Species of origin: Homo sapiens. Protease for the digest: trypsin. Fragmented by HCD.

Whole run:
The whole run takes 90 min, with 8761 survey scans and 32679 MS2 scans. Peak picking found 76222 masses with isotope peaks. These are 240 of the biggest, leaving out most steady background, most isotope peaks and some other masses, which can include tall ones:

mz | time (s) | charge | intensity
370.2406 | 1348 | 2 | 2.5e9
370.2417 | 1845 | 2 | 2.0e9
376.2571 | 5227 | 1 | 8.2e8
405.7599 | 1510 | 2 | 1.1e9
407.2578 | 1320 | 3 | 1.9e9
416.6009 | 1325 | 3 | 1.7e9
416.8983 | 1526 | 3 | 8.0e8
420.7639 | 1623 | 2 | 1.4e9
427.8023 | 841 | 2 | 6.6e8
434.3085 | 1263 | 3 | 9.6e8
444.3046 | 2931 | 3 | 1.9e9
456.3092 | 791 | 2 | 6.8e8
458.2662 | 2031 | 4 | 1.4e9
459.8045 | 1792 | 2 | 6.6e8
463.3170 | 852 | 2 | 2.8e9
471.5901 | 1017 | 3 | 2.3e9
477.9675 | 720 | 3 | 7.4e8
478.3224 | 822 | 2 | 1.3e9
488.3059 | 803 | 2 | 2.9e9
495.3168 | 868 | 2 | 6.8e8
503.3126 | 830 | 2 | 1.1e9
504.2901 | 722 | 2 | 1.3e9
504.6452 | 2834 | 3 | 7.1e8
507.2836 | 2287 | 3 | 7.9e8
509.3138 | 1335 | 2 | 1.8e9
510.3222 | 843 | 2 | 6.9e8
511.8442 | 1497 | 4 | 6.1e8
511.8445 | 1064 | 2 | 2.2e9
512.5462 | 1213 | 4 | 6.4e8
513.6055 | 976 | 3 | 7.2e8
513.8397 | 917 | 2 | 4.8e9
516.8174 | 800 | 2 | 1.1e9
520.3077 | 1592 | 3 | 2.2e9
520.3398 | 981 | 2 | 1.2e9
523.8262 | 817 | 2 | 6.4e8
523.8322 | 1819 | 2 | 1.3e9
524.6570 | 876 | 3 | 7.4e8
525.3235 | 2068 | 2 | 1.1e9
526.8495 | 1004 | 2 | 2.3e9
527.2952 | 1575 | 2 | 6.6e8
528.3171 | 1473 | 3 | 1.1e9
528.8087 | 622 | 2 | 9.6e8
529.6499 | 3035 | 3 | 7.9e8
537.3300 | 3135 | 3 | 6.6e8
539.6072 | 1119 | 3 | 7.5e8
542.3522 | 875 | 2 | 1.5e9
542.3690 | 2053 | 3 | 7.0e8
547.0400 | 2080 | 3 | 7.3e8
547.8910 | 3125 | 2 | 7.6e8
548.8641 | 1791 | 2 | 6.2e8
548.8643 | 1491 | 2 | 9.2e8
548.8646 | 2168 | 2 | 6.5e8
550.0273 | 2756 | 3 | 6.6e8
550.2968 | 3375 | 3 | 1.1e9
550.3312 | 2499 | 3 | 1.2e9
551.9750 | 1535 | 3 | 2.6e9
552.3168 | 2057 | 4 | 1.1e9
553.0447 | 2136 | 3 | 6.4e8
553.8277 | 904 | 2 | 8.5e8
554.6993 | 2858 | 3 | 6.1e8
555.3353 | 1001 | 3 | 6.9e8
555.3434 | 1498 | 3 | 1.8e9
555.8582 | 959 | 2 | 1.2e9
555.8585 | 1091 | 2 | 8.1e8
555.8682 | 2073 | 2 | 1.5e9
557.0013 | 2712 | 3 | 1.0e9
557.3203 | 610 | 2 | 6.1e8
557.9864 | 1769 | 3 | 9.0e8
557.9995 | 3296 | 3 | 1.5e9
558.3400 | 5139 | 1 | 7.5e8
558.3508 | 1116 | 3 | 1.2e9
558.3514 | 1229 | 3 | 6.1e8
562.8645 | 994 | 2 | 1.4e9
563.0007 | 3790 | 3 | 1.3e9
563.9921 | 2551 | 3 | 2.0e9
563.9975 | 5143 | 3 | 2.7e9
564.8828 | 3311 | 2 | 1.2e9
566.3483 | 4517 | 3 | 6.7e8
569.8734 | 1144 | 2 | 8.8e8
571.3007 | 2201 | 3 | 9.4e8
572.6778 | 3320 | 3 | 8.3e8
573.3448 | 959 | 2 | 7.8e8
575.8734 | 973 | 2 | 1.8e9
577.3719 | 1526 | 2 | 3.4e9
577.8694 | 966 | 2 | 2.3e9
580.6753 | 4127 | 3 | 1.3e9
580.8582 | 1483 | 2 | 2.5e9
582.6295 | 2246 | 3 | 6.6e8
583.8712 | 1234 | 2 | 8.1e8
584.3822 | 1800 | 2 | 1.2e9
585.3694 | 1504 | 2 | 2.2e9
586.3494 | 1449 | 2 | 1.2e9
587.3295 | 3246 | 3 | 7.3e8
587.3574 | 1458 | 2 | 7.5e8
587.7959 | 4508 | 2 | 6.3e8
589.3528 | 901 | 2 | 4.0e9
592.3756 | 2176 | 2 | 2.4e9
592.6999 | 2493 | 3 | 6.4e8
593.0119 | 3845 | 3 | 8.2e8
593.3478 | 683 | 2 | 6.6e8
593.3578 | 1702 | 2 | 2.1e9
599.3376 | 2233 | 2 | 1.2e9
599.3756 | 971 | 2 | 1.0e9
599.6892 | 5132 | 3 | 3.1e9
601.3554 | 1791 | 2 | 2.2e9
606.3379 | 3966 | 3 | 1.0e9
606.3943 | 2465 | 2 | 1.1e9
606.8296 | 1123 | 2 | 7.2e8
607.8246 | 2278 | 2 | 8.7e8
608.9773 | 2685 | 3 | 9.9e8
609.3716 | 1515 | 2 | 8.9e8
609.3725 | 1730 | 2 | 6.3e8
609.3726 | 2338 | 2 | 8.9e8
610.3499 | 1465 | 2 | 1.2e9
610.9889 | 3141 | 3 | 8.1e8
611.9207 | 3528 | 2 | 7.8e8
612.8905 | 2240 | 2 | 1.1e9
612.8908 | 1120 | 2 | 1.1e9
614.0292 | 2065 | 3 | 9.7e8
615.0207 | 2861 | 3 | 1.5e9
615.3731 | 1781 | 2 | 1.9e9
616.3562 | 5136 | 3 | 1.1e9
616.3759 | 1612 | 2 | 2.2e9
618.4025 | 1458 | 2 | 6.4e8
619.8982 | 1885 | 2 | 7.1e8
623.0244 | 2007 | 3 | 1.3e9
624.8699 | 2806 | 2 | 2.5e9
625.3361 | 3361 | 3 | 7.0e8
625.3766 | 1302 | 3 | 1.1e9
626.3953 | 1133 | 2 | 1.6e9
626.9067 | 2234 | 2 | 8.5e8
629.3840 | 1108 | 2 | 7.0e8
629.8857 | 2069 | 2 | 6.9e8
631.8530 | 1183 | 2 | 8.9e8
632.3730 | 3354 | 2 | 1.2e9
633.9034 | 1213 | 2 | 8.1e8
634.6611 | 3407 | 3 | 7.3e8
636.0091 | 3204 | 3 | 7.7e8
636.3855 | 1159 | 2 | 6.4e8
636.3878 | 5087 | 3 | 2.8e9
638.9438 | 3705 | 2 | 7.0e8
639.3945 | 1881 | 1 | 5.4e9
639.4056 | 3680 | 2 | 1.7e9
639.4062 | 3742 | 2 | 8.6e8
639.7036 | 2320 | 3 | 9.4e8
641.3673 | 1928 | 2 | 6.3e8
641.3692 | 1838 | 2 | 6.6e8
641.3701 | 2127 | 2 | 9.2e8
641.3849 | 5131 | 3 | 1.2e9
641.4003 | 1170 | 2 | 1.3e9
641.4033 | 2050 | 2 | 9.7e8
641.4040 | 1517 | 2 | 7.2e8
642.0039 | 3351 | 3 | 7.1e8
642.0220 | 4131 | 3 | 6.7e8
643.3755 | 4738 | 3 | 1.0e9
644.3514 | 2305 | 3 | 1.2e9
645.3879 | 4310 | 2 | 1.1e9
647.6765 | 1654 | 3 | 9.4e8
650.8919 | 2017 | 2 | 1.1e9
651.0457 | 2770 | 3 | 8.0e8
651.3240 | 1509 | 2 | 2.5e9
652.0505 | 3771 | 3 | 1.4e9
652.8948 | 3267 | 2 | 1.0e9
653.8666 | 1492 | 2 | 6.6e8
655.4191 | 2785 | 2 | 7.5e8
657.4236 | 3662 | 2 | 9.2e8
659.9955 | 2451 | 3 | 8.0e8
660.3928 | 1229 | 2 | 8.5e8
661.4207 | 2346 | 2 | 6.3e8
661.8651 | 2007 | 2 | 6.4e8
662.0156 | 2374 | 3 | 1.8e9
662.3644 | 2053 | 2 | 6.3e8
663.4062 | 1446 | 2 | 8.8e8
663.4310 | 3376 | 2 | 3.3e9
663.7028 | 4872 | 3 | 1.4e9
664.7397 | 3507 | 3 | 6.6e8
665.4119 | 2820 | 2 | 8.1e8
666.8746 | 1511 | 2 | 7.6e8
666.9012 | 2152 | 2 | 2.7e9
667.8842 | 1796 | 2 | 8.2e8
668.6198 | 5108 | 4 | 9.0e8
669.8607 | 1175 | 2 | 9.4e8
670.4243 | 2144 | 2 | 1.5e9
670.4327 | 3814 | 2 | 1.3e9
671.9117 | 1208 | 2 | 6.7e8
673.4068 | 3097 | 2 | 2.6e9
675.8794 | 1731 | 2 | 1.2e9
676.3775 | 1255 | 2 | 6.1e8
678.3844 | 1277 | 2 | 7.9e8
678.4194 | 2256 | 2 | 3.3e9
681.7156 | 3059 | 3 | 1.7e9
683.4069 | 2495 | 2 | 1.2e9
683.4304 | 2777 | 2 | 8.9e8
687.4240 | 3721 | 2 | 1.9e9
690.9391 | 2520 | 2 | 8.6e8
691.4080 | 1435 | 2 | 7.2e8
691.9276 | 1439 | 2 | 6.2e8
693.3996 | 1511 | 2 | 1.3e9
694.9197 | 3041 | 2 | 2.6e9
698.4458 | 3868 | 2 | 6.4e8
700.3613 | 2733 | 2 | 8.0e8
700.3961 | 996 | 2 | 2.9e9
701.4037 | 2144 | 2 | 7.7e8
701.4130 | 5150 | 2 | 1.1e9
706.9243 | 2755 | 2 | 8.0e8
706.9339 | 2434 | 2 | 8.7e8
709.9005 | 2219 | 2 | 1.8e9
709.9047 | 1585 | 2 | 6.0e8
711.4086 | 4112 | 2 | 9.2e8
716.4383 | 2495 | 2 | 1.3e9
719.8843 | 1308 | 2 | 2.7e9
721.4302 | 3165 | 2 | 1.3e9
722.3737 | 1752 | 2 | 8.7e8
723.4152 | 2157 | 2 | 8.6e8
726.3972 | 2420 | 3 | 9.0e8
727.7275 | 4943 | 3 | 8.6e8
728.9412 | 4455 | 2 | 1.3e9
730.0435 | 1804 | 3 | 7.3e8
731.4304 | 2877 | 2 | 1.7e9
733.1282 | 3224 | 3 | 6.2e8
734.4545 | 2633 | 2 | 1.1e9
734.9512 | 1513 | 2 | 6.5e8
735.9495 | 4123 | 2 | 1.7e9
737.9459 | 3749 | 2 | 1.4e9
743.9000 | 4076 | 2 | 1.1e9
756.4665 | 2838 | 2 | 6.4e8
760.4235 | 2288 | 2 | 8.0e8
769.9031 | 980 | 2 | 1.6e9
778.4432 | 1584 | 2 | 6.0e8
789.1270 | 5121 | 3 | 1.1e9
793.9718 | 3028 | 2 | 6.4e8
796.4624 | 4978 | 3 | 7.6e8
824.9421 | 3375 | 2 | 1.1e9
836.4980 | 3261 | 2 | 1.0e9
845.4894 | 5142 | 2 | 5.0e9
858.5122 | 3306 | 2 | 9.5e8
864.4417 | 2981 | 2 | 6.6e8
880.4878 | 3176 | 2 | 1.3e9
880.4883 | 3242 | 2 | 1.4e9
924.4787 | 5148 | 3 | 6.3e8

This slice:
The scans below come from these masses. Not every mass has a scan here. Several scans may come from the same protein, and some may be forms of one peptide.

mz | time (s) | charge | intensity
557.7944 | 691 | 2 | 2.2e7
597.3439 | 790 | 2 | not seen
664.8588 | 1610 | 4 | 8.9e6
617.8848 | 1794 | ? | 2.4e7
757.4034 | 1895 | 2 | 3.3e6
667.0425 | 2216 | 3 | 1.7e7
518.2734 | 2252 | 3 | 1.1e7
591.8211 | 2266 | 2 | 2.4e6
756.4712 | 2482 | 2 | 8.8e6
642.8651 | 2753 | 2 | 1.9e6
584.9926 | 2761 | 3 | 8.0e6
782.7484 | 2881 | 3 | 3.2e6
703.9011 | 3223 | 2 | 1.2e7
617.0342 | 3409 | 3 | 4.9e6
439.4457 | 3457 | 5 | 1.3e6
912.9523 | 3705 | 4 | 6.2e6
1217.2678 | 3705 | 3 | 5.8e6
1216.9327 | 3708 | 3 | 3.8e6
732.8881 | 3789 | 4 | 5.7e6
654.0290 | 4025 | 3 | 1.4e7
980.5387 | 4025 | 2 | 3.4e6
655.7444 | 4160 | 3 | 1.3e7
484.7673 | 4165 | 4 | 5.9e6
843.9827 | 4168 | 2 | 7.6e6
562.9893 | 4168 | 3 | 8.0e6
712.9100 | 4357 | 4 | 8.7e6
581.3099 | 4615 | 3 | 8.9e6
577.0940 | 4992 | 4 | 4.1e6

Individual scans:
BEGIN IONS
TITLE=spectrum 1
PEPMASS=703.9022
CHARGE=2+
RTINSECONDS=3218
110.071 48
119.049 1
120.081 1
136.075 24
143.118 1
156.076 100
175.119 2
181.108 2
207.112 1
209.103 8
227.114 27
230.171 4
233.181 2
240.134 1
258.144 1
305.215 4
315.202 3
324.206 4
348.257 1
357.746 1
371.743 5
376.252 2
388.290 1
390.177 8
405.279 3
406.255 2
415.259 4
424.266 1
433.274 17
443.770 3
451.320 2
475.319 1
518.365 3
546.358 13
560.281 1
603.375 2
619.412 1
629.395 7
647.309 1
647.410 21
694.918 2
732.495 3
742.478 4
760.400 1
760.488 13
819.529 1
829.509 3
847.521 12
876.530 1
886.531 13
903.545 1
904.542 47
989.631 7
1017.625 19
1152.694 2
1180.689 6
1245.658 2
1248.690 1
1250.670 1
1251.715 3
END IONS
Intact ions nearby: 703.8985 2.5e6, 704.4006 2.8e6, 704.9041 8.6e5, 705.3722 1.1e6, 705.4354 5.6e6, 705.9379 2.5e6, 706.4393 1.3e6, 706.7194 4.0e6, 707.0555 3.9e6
Possible identities:
* (tmtpro)-QLTLSGIYAH: confident
Peaks accounted for:
ion	m/z
immonium H	110.071
immonium Y	136.075
y1	156.076
y2-H2O	209.103
y2	227.114
internal LSG-H2O	240.134
internal LSG	258.144
tag ion	305.215
y3	390.177
a1	405.279
b1	433.274
a2	518.365
b2	546.358
y5	560.281
a3	619.412
b3-H2O	629.395
y6	647.309
b3	647.410
a4	732.495
b4-H2O	742.478
y7	760.400
b4	760.488
a5	819.529
b5-H2O	829.509
b5	847.521
b6-H2O	886.531
b6	904.542
a7	989.631
b7	1017.625
a8	1152.694
b8	1180.689
b9	1251.715

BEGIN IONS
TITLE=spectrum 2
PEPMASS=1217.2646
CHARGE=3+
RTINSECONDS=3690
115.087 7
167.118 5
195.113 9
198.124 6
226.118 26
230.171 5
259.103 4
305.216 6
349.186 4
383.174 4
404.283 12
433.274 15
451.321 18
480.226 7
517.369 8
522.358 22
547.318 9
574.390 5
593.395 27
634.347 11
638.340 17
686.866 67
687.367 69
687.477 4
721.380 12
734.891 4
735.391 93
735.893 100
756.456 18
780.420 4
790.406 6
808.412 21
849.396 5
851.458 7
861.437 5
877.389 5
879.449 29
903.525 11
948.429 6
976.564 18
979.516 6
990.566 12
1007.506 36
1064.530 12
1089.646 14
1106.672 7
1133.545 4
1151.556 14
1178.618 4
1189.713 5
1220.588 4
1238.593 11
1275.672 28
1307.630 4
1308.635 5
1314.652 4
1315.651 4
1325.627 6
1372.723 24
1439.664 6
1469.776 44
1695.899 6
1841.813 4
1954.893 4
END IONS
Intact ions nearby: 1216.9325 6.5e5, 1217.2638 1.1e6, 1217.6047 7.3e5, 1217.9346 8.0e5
Possible identities:
* (tmtpro)-QNSSSAQGSSSNSGGGSGIPQPPPGMSFYAAK(tmtpro) picked at isotope +1: tentative
* (tmtpro)-QNSSSAQGSSSNSGGGSGIPQ(deam)PPPGMSFYAAK(tmtpro): tentative
Deamidation and a 13C precursor both add about 1 Da.
Peaks accounted for, assuming the first:
ion	m/z
internal PP-CO	167.118
internal PP	195.113
internal PQ-CO	198.124
internal PQ	226.118
internal NSG	259.103
tag ion	305.216
internal PPPG	349.186
internal PPGM	383.174
b1	433.274
y1	451.321
internal PPPGM	480.226
y2	522.358
b2	547.318
y3	593.395
b3	634.347
y9 2+	638.340
y10 2+	686.866
y10 2+ iso1	687.367
b4	721.380
y11 2+	735.391
y11 2+ iso1	735.893
y4	756.456
a5	780.420
b5-H2O	790.406
b5	808.412
a6	851.458
b6-H2O	861.437
b6	879.449
y5	903.525
a7	979.516
y6	990.566
b7	1007.506
b8	1064.530
b9-H2O	1133.545
b9	1151.556
y8	1178.618
b10-H2O	1220.588
b10	1238.593
y9	1275.672
b11	1325.627
y10	1372.723
b12	1439.664
y11	1469.776
b18	1841.813
b19	1954.893

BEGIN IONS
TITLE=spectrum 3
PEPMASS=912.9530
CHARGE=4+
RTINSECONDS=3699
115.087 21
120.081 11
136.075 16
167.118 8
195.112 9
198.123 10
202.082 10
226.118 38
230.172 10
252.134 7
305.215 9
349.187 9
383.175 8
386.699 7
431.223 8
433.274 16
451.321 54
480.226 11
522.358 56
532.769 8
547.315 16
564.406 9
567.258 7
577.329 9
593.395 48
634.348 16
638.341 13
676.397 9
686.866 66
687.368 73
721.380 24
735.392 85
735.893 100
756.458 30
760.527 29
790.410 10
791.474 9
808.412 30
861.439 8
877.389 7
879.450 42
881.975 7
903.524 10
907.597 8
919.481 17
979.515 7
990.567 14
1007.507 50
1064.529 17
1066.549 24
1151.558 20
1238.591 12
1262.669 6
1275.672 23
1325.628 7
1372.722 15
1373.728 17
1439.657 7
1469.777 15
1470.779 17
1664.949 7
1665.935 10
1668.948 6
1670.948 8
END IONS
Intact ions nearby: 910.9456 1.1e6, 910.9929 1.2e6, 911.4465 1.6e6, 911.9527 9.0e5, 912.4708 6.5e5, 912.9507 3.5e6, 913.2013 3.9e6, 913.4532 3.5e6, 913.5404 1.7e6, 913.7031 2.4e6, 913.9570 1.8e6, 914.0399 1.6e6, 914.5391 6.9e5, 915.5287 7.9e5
Possible identities:
* (tmtpro)-QNSSSAQGSSSNSGGGSGIPQPPPGMSFYAAK(tmtpro): confident
Peaks accounted for:
ion	m/z
immonium F	120.081
immonium Y	136.075
internal PP-CO	167.118
internal PP	195.112
internal PQ-CO	198.123
internal NS	202.082
internal PQ	226.118
internal PPG	252.134
tag ion	305.215
internal PPPG	349.187
internal PPGM	383.175
b1	433.274
y1	451.321
internal PPPGM	480.226
y2	522.358
b2	547.315
internal PPPGMS	567.258
y3	593.395
b3	634.348
y9 2+	638.341
y10 2+	686.866
y10 2+ iso1	687.368
b4	721.380
y11 2+	735.392
y11 2+ iso1	735.893
y4	756.458
b5	808.412
b6-H2O	861.439
b6	879.450
y5	903.524
a7	979.515
b7	1007.507
b8	1064.529
b9	1151.558
b10	1238.591
y9	1275.672
b11	1325.628
y10	1372.722
y10 iso1	1373.728
b12	1439.657
y11	1469.777
y11 iso1	1470.779

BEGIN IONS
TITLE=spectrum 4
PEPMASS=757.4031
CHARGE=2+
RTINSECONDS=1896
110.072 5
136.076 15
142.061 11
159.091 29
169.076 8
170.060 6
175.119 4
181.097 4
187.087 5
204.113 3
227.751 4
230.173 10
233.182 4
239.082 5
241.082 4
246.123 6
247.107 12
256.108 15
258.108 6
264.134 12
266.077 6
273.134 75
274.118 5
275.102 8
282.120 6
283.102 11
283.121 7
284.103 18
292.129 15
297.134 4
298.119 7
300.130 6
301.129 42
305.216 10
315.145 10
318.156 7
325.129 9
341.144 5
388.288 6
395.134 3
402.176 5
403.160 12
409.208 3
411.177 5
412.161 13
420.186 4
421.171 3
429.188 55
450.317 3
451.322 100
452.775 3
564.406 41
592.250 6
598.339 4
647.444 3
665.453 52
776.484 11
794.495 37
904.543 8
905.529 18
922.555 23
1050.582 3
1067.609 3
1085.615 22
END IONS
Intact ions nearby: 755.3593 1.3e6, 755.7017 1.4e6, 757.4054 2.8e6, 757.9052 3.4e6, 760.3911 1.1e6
Possible identities:
* NWQYQETIK(tmtpro): confident
Peaks accounted for:
ion	m/z
immonium Y	136.076
immonium W	159.091
internal QE	258.108
internal QY-CO	264.134
a2	273.134
b2-H2O	283.121
b2-NH3	284.103
internal QY	292.129
b2	301.129
tag ion	305.216
internal WQ	315.145
internal YQE-H2O	403.160
b3-H2O	411.177
b3-NH3	412.161
internal QYQ	420.186
internal YQE	421.171
b3	429.188
y1	451.322
y5-H2O 2+	452.775
y2	564.406
b4	592.250
y7-H2O 2+	598.339
y3-H2O	647.444
y3	665.453
y4-H2O	776.484
y4	794.495
y5-H2O	904.543
y5-NH3	905.529
y5	922.555
y6-H2O	1067.609
y6	1085.615

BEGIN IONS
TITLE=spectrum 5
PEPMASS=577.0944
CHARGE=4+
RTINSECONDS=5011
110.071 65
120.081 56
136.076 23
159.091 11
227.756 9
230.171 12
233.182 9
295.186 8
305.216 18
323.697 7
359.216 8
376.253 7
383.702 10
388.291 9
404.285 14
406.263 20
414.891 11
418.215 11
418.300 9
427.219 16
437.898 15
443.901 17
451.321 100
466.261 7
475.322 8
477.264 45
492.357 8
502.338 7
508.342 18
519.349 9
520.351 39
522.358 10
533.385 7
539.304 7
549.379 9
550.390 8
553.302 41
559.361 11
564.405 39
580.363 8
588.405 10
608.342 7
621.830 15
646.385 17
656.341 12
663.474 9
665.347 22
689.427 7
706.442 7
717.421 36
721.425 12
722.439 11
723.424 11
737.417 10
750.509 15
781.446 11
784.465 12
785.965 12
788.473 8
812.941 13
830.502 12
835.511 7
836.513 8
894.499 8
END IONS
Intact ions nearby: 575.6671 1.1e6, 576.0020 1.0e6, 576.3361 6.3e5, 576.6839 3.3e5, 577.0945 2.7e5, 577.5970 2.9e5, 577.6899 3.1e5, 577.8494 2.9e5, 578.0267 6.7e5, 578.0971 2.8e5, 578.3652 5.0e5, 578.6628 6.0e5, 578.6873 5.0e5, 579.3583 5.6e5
Possible identities:
* (tmtpro)-GDVREPFHSILSVLK(tmtpro): confident
Peaks accounted for:
ion	m/z
immonium H	110.071
immonium F	120.081
tag ion	305.216
b8 3+	414.891
b9 3+	443.901
y1	451.321
b2	477.264
b7 2+	553.302
y2	564.405
b8 2+	621.830
b9-H2O 2+	656.341
y3	663.474
b9 2+	665.347
y4	750.509
b12-H2O 2+	812.941

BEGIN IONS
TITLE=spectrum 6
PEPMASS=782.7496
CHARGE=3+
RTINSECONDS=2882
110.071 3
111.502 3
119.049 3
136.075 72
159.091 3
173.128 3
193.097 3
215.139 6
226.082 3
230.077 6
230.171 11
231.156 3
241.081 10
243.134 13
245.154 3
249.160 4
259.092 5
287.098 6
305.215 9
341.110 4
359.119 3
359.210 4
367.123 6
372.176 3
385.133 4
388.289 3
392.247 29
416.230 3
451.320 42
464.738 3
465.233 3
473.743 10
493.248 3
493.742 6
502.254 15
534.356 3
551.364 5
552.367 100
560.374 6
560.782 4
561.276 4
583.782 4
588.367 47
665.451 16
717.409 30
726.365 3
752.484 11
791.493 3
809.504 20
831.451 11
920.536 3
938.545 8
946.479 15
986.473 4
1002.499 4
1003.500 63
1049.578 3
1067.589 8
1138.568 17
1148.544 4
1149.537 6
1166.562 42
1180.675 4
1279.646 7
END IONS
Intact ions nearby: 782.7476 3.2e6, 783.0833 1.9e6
Possible identities:
* (tmtpro)-SPVENDGYIEEGSITK(tmtpro): confident
Peaks accounted for:
ion	m/z
immonium Y	136.075
internal IT	215.139
internal ND	230.077
internal EE-H2O	241.081
internal IE	243.134
internal EE	259.092
internal NDG	287.098
tag ion	305.215
internal END-H2O	341.110
internal END	359.119
internal IEE	372.176
b1	392.247
y1	451.320
y2-H2O	534.356
y2	552.367
a3	560.374
b3	588.367
y3	665.451
b4	717.409
y4	752.484
y5-H2O	791.493
y5	809.504
b5	831.451
y6-H2O	920.536
y6	938.545
b6	946.479
b7-NH3	986.473
b7	1003.500
y7-H2O	1049.578
y7	1067.589
a8	1138.568
b8-H2O	1148.544
b8-NH3	1149.537
b8	1166.562
y8	1180.675
b9	1279.646

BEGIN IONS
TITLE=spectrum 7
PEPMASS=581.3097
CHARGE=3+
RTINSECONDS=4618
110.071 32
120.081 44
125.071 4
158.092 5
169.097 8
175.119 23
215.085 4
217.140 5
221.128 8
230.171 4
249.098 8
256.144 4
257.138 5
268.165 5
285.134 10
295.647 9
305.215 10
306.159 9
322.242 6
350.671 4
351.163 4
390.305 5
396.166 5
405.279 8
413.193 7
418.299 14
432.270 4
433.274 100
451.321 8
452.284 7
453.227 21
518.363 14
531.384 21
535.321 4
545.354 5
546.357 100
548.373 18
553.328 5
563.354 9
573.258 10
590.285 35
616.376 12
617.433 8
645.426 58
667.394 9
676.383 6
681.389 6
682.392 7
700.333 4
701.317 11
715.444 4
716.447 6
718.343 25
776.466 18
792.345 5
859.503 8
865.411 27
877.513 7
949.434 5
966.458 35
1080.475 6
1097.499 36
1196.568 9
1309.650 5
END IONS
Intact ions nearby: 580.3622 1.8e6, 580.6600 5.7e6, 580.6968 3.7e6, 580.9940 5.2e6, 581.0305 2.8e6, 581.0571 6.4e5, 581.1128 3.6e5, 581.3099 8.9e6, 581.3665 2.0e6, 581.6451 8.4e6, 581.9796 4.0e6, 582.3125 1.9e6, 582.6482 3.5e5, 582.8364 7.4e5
Possible identities:
* (tmtpro)-QLVMTFQHFMR: confident
Peaks accounted for:
ion	m/z
immonium H	110.071
immonium F	120.081
y1-NH3	158.092
y1	175.119
internal HF-CO	257.138
internal HF	285.134
y4 2+	295.647
tag ion	305.215
y2	306.159
y5-NH3 2+	351.163
a1	405.279
internal FQH	413.193
b1	433.274
y3	453.227
a2	518.363
b2	546.357
y4-NH3	573.258
y4	590.285
a3	617.433
b3	645.426
y5-NH3	701.317
y5	718.343
b4	776.466
b5-H2O	859.503
y6	865.411
b5	877.513
y7-NH3	949.434
y7	966.458
y8-NH3	1080.475
y8	1097.499
y9	1196.568
y10	1309.650

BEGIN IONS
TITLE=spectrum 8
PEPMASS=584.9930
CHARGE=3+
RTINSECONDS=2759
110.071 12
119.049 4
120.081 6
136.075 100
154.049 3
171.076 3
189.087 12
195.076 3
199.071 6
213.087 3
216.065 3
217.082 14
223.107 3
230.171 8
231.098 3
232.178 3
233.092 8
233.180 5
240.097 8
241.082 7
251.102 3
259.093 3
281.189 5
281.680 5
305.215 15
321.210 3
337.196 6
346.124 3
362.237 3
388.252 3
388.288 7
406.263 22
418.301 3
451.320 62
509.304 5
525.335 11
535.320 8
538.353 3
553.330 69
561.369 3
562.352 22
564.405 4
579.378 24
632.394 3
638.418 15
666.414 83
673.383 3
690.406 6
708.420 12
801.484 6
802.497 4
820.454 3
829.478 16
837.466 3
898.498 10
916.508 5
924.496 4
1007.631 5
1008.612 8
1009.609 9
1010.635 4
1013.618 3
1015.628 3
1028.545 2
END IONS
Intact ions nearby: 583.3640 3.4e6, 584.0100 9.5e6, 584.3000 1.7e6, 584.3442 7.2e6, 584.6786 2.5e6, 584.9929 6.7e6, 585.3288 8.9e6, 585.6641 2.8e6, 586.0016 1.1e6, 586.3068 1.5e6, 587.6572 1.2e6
Possible identities:
* (tmtpro)-TFLYSEEQK(tmtpro): confident
Peaks accounted for:
ion	m/z
immonium F	120.081
immonium Y	136.075
internal SE-CO	189.087
internal SE-H2O	199.071
internal SE	217.082
internal YS-CO	223.107
internal EE-CO	231.098
internal YS-H2O	233.092
internal EE-H2O	241.082
internal YS	251.102
internal EE	259.093
y2-NH3 2+	281.680
tag ion	305.215
internal SEE	346.124
b1	406.263
y1	451.320
a2	525.335
b2-H2O	535.320
b2	553.330
y2-H2O	561.369
y2-NH3	562.352
y2	579.378
a3	638.418
b3	666.414
y3-H2O	690.406
y3	708.420
a4	801.484
b4	829.478
y4	837.466
b5-H2O	898.498
b5	916.508
y5	924.496

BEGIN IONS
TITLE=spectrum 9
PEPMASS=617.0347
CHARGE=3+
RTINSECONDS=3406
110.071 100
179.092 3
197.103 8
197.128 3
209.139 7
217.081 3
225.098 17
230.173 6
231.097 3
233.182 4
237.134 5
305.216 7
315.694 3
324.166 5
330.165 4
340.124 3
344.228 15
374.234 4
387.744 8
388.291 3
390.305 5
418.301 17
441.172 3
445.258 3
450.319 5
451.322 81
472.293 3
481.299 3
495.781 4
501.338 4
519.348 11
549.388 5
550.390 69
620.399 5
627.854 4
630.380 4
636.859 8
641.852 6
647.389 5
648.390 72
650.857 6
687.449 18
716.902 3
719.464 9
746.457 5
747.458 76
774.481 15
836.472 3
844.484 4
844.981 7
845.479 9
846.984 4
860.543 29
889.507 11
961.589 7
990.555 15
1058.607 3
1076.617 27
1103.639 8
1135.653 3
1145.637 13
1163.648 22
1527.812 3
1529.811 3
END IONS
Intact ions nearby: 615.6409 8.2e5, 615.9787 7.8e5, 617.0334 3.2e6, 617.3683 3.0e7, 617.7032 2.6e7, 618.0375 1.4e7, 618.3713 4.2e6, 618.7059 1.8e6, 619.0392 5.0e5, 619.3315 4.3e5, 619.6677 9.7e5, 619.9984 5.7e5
Possible identities: unknown
Part of the spectrum fits: (tmtpro)-LTEVLTDSHVK(tmtpro), 3+, precursor 617.37. Ions: y1 451.322, b2 519.348, y2 550.390, b3 648.390, y3 687.449, b4 747.458, y4 774.481, b5 860.543, y5 889.507, b6 961.589, y6 990.555, b7 1076.617, y7 1103.639, b8 1163.648

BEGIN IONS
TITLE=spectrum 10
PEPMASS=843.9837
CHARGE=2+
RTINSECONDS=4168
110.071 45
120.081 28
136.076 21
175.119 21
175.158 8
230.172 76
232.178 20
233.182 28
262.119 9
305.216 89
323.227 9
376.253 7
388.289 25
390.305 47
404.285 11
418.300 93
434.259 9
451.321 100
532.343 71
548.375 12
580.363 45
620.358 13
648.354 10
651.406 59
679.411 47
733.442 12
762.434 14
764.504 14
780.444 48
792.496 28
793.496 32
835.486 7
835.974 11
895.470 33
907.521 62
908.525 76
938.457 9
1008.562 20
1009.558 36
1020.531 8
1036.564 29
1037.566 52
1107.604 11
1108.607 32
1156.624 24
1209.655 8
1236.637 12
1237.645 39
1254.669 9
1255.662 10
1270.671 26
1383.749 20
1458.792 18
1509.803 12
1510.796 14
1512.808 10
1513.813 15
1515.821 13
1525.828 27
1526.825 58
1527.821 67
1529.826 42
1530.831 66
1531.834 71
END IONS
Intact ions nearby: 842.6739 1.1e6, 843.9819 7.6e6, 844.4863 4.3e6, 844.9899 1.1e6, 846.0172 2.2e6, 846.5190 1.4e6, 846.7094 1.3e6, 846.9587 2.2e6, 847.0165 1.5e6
Possible identities:
* (tmtpro)-LNFLDEAEK(tmtpro): confident
Peaks accounted for:
ion	m/z
immonium F	120.081
tag ion	305.216
a1	390.305
b1	418.300
y1	451.321
b2	532.343
y2	580.363
y3	651.406
b3	679.411
y4-H2O	762.434
a4	764.504
y4	780.444
b4	792.496
y5	895.470
b5	907.521
y6	1008.562
b6	1036.564
b7	1107.604
b8	1236.637

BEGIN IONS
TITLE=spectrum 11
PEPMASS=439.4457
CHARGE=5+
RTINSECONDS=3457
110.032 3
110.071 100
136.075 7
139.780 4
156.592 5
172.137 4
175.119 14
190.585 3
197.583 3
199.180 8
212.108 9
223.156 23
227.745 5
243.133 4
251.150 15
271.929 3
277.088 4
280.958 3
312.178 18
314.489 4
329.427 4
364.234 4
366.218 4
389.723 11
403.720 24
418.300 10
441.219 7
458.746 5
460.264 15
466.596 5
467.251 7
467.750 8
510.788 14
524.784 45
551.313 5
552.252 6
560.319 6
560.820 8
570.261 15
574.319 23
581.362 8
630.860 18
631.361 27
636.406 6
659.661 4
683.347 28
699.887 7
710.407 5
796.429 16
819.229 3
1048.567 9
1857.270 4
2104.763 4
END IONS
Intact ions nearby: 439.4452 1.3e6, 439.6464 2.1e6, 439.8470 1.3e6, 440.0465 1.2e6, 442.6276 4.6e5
Possible identities:
* (tmtpro)-TRDELEVIHLIEEHR: confident
Peaks accounted for:
ion	m/z
immonium H	110.071
y2 2+	156.592
y1	175.119
y3-H2O 2+	212.108
internal IH-CO	223.156
internal EL	243.133
internal IH	251.150
y2	312.178
internal IHL	364.234
b4 2+	403.720
y3	441.219
b5 2+	460.264
b9 3+	466.596
y7 2+	467.251
y7 2+ iso1	467.750
b6 2+	524.784
y4-H2O	552.252
y4	570.261
b7 2+	574.319
b8 2+	630.860
b8 2+ iso1	631.361
y5	683.347
y6	796.429
b6	1048.567

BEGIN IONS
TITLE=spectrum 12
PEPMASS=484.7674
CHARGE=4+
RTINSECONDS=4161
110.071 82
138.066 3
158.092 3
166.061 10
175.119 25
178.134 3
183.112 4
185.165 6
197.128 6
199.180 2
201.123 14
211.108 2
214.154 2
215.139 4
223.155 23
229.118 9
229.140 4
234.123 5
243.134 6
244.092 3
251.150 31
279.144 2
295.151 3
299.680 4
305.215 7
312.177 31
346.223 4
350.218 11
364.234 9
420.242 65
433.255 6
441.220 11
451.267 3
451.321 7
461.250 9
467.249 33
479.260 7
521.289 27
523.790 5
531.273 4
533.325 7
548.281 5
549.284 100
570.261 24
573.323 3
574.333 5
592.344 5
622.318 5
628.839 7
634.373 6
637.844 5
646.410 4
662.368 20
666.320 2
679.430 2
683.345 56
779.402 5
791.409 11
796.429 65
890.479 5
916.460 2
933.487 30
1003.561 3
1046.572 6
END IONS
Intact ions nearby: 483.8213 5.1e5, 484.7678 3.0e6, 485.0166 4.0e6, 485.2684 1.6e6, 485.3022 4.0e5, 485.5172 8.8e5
Compared with scan 11, this peptide measures about 257.15 Da lighter. The peaks in common include scan 11's y1, y2, y3, y4, y5, y6 and y7 2+. Shifted by that mass: scan 11's b6 to 791.409 (b4 here).
Possible identities:
* (tmtpro)-DELEVIHLIEEHR: confident
Peaks accounted for:
ion	m/z
immonium H	110.071
y1-NH3	158.092
y1	175.119
internal EV-CO	201.123
internal EV-H2O	211.108
internal EL-CO	215.139
internal IH-CO	223.155
internal EV	229.118
internal EL	243.134
internal IH	251.150
y2-NH3	295.151
tag ion	305.215
y2	312.177
internal VIH	350.218
internal IHL	364.234
b1	420.242
y3	441.220
y7 2+	467.249
internal EVIH	479.260
a2	521.289
y8 2+	523.790
b2-H2O	531.273
b2	549.284
y4	570.261
y9 2+	573.323
y10-H2O 2+	628.839
a3	634.373
y10 2+	637.844
b3	662.368
y5-NH3	666.320
y5	683.345
y6-NH3	779.402
b4	791.409
y6	796.429
b5	890.479
y7-NH3	916.460
y7	933.487
b6	1003.561
y8	1046.572

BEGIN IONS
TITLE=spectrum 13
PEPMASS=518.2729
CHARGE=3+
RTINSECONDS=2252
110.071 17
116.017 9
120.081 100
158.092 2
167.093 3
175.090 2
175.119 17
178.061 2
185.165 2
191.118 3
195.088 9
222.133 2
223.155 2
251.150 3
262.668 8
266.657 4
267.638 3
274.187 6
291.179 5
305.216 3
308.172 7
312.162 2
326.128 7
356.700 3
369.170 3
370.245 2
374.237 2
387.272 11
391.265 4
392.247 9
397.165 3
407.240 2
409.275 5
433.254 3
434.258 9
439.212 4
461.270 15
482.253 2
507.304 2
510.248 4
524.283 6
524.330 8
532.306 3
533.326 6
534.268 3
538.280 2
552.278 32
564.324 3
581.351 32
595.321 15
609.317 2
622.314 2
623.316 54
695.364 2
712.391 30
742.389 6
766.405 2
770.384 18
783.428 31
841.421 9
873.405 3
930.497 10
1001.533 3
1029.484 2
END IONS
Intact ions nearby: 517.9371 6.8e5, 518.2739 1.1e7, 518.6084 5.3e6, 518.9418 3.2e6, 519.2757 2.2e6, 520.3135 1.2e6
Possible identities:
* (tmtpro)-SC(cam)AFAMGHLVR: confident
Peaks accounted for:
ion	m/z
immonium H	110.071
immonium F	120.081
y1-NH3	158.092
internal GH-CO	167.093
y1	175.119
internal GH	195.088
internal HL-CO	223.155
internal HL	251.150
y4 2+	262.668
y2	274.187
y5 2+	291.179
tag ion	305.216
internal GHL	308.172
internal MGH	326.128
y6 2+	356.700
y3-NH3	370.245
y3	387.272
b1	392.247
internal AMGH	397.165
internal GHLV	407.240
internal MGHL	439.212
y4-NH3	507.304
a2	524.283
y4	524.330
b2-H2O	534.268
b2	552.278
y5-NH3	564.324
y5	581.351
a3	595.321
b3	623.316
y6-NH3	695.364
y6	712.391
a4	742.389
y7-NH3	766.405
b4	770.384
y7	783.428
b5	841.421
y8	930.497
y9	1001.533
b7	1029.484

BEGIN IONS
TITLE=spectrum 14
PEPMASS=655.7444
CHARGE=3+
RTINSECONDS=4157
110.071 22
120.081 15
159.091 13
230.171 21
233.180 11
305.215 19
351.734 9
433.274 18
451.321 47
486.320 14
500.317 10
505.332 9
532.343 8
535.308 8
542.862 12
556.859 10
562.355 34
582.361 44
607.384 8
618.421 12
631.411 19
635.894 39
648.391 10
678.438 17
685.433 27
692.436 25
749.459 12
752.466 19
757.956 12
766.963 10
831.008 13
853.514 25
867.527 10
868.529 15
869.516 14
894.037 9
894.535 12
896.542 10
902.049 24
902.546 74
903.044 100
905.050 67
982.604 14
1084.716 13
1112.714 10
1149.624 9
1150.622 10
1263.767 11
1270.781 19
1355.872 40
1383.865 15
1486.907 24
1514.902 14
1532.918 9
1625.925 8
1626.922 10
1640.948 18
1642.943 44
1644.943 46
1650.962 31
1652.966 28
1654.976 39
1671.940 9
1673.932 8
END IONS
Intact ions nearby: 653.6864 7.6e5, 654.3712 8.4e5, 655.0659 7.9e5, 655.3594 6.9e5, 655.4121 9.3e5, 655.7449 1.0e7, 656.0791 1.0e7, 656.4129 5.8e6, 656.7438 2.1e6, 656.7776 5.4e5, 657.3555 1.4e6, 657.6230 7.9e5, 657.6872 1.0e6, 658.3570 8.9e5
Possible identities:
* (tmtpro)-QLRPSLITGIMK(tmtpro): confident
Peaks accounted for:
ion	m/z
tag ion	305.215
b3 2+	351.734
b1	433.274
y1	451.321
b6 2+	500.317
b7 2+	556.859
y2	582.361
b8 2+	607.384
b9 2+	635.894
b3-NH3	685.433
b10 2+	692.436
y4	752.466
b11 2+	757.956
y5	853.514
b5-H2O	868.529
b5-NH3	869.516
b6-NH3	982.604
a7	1084.716
b7	1112.714
y9	1263.767
b9	1270.781
a10	1355.872
b10	1383.865
a11	1486.907
b11	1514.902

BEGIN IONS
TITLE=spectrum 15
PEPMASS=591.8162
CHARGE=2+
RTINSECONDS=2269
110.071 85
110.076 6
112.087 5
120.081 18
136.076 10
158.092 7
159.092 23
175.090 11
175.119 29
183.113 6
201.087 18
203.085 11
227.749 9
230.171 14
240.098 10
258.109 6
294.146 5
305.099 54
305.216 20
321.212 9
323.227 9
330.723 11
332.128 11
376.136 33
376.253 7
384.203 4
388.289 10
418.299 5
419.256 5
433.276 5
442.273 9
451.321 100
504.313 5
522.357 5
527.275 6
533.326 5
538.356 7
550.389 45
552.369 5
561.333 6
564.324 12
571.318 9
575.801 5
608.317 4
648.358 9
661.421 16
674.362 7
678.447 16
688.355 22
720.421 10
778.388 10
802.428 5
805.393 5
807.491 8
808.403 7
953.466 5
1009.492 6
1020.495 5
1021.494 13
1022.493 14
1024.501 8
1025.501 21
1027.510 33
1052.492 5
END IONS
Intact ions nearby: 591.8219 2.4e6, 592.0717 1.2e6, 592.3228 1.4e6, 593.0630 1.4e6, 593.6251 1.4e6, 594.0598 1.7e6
Possible identities:
* (ac)-MMAEQVK(tmtpro): leaning
Peaks accounted for:
ion	m/z
b2	305.099
tag ion	305.216
internal MAE	332.128
b3	376.136
y1	451.321
y2	550.389
y3-NH3	661.421
y3	678.447
y4	807.491

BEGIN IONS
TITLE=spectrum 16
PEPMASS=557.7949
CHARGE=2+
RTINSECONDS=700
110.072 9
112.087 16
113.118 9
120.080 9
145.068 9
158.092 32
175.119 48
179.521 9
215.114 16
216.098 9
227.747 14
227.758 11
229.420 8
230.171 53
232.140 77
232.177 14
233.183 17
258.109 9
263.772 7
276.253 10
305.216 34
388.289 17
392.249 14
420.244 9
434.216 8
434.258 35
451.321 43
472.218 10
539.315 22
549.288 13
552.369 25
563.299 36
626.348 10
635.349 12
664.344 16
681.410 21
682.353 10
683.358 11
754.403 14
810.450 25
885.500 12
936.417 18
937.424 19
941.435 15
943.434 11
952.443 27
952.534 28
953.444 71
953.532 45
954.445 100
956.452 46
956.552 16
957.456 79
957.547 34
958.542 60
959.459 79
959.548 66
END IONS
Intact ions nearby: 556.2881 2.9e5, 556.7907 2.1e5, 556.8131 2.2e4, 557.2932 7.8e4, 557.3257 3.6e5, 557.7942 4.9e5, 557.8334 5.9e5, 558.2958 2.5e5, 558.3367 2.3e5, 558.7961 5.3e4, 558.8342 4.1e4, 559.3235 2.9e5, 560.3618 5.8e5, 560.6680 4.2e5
Possible identities:
* (tmtpro)-SFSQEGR: leaning
Peaks accounted for:
ion	m/z
immonium R-NH3	112.087
immonium F	120.080
y1-NH3	158.092
y1	175.119
y2-NH3	215.114
y2	232.140
tag ion	305.216
b1	392.249
y4-NH3	472.218
b2	539.315
b3	626.348
b4	754.403

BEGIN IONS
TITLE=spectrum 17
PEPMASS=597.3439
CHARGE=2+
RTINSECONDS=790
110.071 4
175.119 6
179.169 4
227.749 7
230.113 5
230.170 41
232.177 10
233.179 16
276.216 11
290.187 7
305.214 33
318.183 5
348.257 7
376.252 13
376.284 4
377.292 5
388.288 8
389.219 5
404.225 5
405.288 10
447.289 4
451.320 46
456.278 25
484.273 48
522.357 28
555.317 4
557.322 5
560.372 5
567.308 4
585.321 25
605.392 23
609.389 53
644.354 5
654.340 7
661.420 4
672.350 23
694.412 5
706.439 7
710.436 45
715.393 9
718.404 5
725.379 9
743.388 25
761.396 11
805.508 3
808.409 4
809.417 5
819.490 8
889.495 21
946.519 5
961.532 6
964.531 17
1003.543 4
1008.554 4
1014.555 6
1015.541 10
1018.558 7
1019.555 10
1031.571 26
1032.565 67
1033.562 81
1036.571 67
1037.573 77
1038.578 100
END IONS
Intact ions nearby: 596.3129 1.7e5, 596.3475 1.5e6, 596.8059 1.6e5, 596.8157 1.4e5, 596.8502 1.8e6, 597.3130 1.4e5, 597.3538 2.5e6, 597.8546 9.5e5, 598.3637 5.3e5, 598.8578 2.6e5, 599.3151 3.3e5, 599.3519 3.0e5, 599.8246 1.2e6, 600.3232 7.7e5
Possible identities:
* (tmtpro)-AAITETQR: fairly confident
Peaks accounted for:
ion	m/z
y1	175.119
tag ion	305.214
a1	348.257
b1	376.252
y3	404.225
b2	447.289
b3	560.372
b4	661.420

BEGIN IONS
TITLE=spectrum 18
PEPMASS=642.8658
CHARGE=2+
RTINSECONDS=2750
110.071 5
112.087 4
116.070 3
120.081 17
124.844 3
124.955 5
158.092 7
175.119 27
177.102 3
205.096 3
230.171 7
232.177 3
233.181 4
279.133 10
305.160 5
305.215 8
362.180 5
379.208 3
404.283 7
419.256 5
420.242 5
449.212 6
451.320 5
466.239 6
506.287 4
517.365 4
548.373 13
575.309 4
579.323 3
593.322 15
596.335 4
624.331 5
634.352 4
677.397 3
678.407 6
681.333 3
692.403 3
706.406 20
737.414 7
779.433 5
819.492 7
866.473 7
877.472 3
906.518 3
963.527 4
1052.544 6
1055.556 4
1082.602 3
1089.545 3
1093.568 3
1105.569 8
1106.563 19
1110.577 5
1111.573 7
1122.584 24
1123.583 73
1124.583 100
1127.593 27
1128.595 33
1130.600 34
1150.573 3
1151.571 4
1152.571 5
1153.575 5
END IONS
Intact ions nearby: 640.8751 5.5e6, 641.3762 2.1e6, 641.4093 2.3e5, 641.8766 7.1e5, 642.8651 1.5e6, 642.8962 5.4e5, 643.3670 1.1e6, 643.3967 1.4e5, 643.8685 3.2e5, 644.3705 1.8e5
Possible identities:
* (tmtpro)-NSSLLSGFR: confident
Peaks accounted for:
ion	m/z
immonium R-NH3	112.087
immonium F	120.081
y1-NH3	158.092
y1	175.119
y2-NH3	305.160
tag ion	305.215
y3-NH3	362.180
y3	379.208
b1	419.256
y4-NH3	449.212
y4	466.239
b2	506.287
b3-H2O	575.309
y5	579.323
b3	593.322
p-NH3 2+	634.352
a4	678.407
y6	692.403
b4	706.406
y7	779.433
b5	819.492
y8	866.473
b6	906.518
b7	963.527
b8-NH3	1093.568

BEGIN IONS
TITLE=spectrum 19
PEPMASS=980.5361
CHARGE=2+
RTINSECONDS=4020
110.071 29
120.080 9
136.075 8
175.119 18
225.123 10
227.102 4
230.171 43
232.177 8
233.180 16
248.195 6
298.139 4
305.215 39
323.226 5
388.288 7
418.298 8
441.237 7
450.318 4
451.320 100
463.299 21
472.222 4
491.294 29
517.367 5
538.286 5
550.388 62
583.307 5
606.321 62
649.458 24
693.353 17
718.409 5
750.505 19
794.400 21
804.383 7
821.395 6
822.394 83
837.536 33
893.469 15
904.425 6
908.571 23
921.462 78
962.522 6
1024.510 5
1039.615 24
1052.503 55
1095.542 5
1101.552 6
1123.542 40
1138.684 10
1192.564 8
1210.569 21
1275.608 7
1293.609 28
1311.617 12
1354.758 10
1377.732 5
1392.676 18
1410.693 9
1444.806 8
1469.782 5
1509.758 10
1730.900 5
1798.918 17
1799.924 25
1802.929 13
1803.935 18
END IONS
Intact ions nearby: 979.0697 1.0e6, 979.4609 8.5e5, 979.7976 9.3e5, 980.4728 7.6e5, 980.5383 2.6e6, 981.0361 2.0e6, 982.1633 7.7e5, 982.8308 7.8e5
Possible identities:
* (tmtpro)-WDSEVMASTVVK(tmtpro): confident
Peaks accounted for:
ion	m/z
tag ion	305.215
y1	451.320
a1	463.299
b1	491.294
y2	550.388
b2	606.321
y3	649.458
b3	693.353
y4	750.505
a4	794.400
b4-H2O	804.383
b4	822.394
y5	837.536
a5	893.469
y6	908.571
b5	921.462
a6	1024.510
y7	1039.615
b6	1052.503
a7	1095.542
b7	1123.542
y8	1138.684
b8-H2O	1192.564
b8	1210.569
b9-H2O	1293.609
b9	1311.617
y10	1354.758
b10-H2O	1392.676
b10	1410.693
y11	1469.782
b11	1509.758

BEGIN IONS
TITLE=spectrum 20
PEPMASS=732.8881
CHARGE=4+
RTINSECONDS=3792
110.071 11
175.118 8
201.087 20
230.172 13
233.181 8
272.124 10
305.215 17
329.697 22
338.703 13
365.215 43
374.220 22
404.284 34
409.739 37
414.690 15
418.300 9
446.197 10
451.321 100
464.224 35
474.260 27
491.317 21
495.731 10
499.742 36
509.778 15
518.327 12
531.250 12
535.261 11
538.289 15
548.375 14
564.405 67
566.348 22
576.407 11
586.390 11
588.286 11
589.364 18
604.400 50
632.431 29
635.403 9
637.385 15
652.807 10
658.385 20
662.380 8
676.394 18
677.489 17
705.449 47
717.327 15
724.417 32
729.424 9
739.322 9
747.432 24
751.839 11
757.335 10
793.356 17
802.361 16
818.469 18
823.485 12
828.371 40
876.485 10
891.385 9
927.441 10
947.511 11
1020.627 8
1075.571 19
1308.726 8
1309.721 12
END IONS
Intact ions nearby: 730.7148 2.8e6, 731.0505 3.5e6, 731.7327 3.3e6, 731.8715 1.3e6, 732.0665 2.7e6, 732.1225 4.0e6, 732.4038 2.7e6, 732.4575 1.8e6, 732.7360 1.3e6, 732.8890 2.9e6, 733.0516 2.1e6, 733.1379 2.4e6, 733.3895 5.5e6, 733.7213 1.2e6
Possible identities:
* (tmtpro)-AAAASAAEAGIATTGTEDSDDALLK(tmtpro): fairly confident
Peaks accounted for:
ion	m/z
internal AAE	272.124
tag ion	305.215
y1	451.321
b3	518.327
y2	564.405
b4	589.364
b5-H2O	658.385
b5	676.394
y3	677.489
b6-H2O	729.424
b6	747.432
b7	818.469
b8	947.511
b10	1075.571

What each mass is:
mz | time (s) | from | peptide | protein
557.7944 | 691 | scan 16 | (tmtpro)-SFSQEGR (uncertain) | RO60, if the peptide is right
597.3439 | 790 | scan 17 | (tmtpro)-AAITETQR | EHBP1
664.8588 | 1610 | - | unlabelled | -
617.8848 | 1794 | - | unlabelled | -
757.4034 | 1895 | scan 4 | NWQYQETIK(tmtpro) | PSMD6
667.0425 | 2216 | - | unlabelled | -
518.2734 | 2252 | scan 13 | (tmtpro)-SC(cam)AFAMGHLVR | ECPAS
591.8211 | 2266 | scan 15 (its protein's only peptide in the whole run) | (ac)-MMAEQVK(tmtpro) (uncertain) | SLAIN1, if the peptide is right (rests on one peptide)
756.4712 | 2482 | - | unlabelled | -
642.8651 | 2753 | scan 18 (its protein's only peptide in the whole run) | (tmtpro)-NSSLLSGFR | BLTP1 (rests on one peptide)
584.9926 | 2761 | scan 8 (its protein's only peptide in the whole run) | (tmtpro)-TFLYSEEQK(tmtpro) | NOA1 (rests on one peptide)
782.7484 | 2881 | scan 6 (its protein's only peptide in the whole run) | (tmtpro)-SPVENDGYIEEGSITK(tmtpro) | SCML1 (rests on one peptide)
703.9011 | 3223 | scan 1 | (tmtpro)-QLTLSGIYAH | FOXK1
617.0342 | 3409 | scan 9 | unlabelled | -
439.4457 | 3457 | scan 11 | (tmtpro)-TRDELEVIHLIEEHR | RO60
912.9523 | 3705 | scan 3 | (tmtpro)-QNSSSAQGSSSNSGGGSGIPQPPPGMSFYAAK(tmtpro) | ECPAS
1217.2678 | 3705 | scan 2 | (tmtpro)-QNSSSAQGSSSNSGGGSGIPQPPPGMSFYAAK(tmtpro) picked at isotope +1 (uncertain) | ECPAS
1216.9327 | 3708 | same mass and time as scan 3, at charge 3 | (tmtpro)-QNSSSAQGSSSNSGGGSGIPQPPPGMSFYAAK(tmtpro) | ECPAS
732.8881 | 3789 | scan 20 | (tmtpro)-AAAASAAEAGIATTGTEDSDDALLK(tmtpro) | PIPSL (or a close relative)
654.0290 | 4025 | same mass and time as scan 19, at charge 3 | (tmtpro)-WDSEVMASTVVK(tmtpro) | NAXE
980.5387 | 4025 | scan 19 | (tmtpro)-WDSEVMASTVVK(tmtpro) | NAXE
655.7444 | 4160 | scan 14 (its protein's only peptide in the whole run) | (tmtpro)-QLRPSLITGIMK(tmtpro) | GSTK1 (rests on one peptide)
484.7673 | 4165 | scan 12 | (tmtpro)-DELEVIHLIEEHR | RO60
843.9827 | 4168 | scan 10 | (tmtpro)-LNFLDEAEK(tmtpro) | EHBP1
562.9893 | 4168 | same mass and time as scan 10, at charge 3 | (tmtpro)-LNFLDEAEK(tmtpro) | EHBP1
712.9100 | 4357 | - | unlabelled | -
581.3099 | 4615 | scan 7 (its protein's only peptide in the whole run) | (tmtpro)-QLVMTFQHFMR | SMYD3 (rests on one peptide)
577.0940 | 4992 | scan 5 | (tmtpro)-GDVREPFHSILSVLK(tmtpro) | NAXE

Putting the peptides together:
- Scans 2, 3 and 13: 2 peptides of Proteasome adapter and scaffold protein ECM29 (ECPAS, Q5VYK3). These scans cover residues 196-227 and 1419-1429 of its 1845 residues.
- Scans 5 and 19: 2 peptides of NAD(P)H-hydrate epimerase (NAXE, Q8NCW5). These scans cover residues 47-58 and 194-208 of its 288 residues.
- Scans 10 and 17: 2 peptides of EH domain-binding protein 1 (EHBP1, Q8NDI1). These scans cover residues 252-260 and 1048-1055 of its 1231 residues.
- Scans 11 and 12: 2 peptides of RNA-binding protein RO60 (RO60, P10155). These scans cover residues 238-252 of its 538 residues. Scan 16 may belong here too.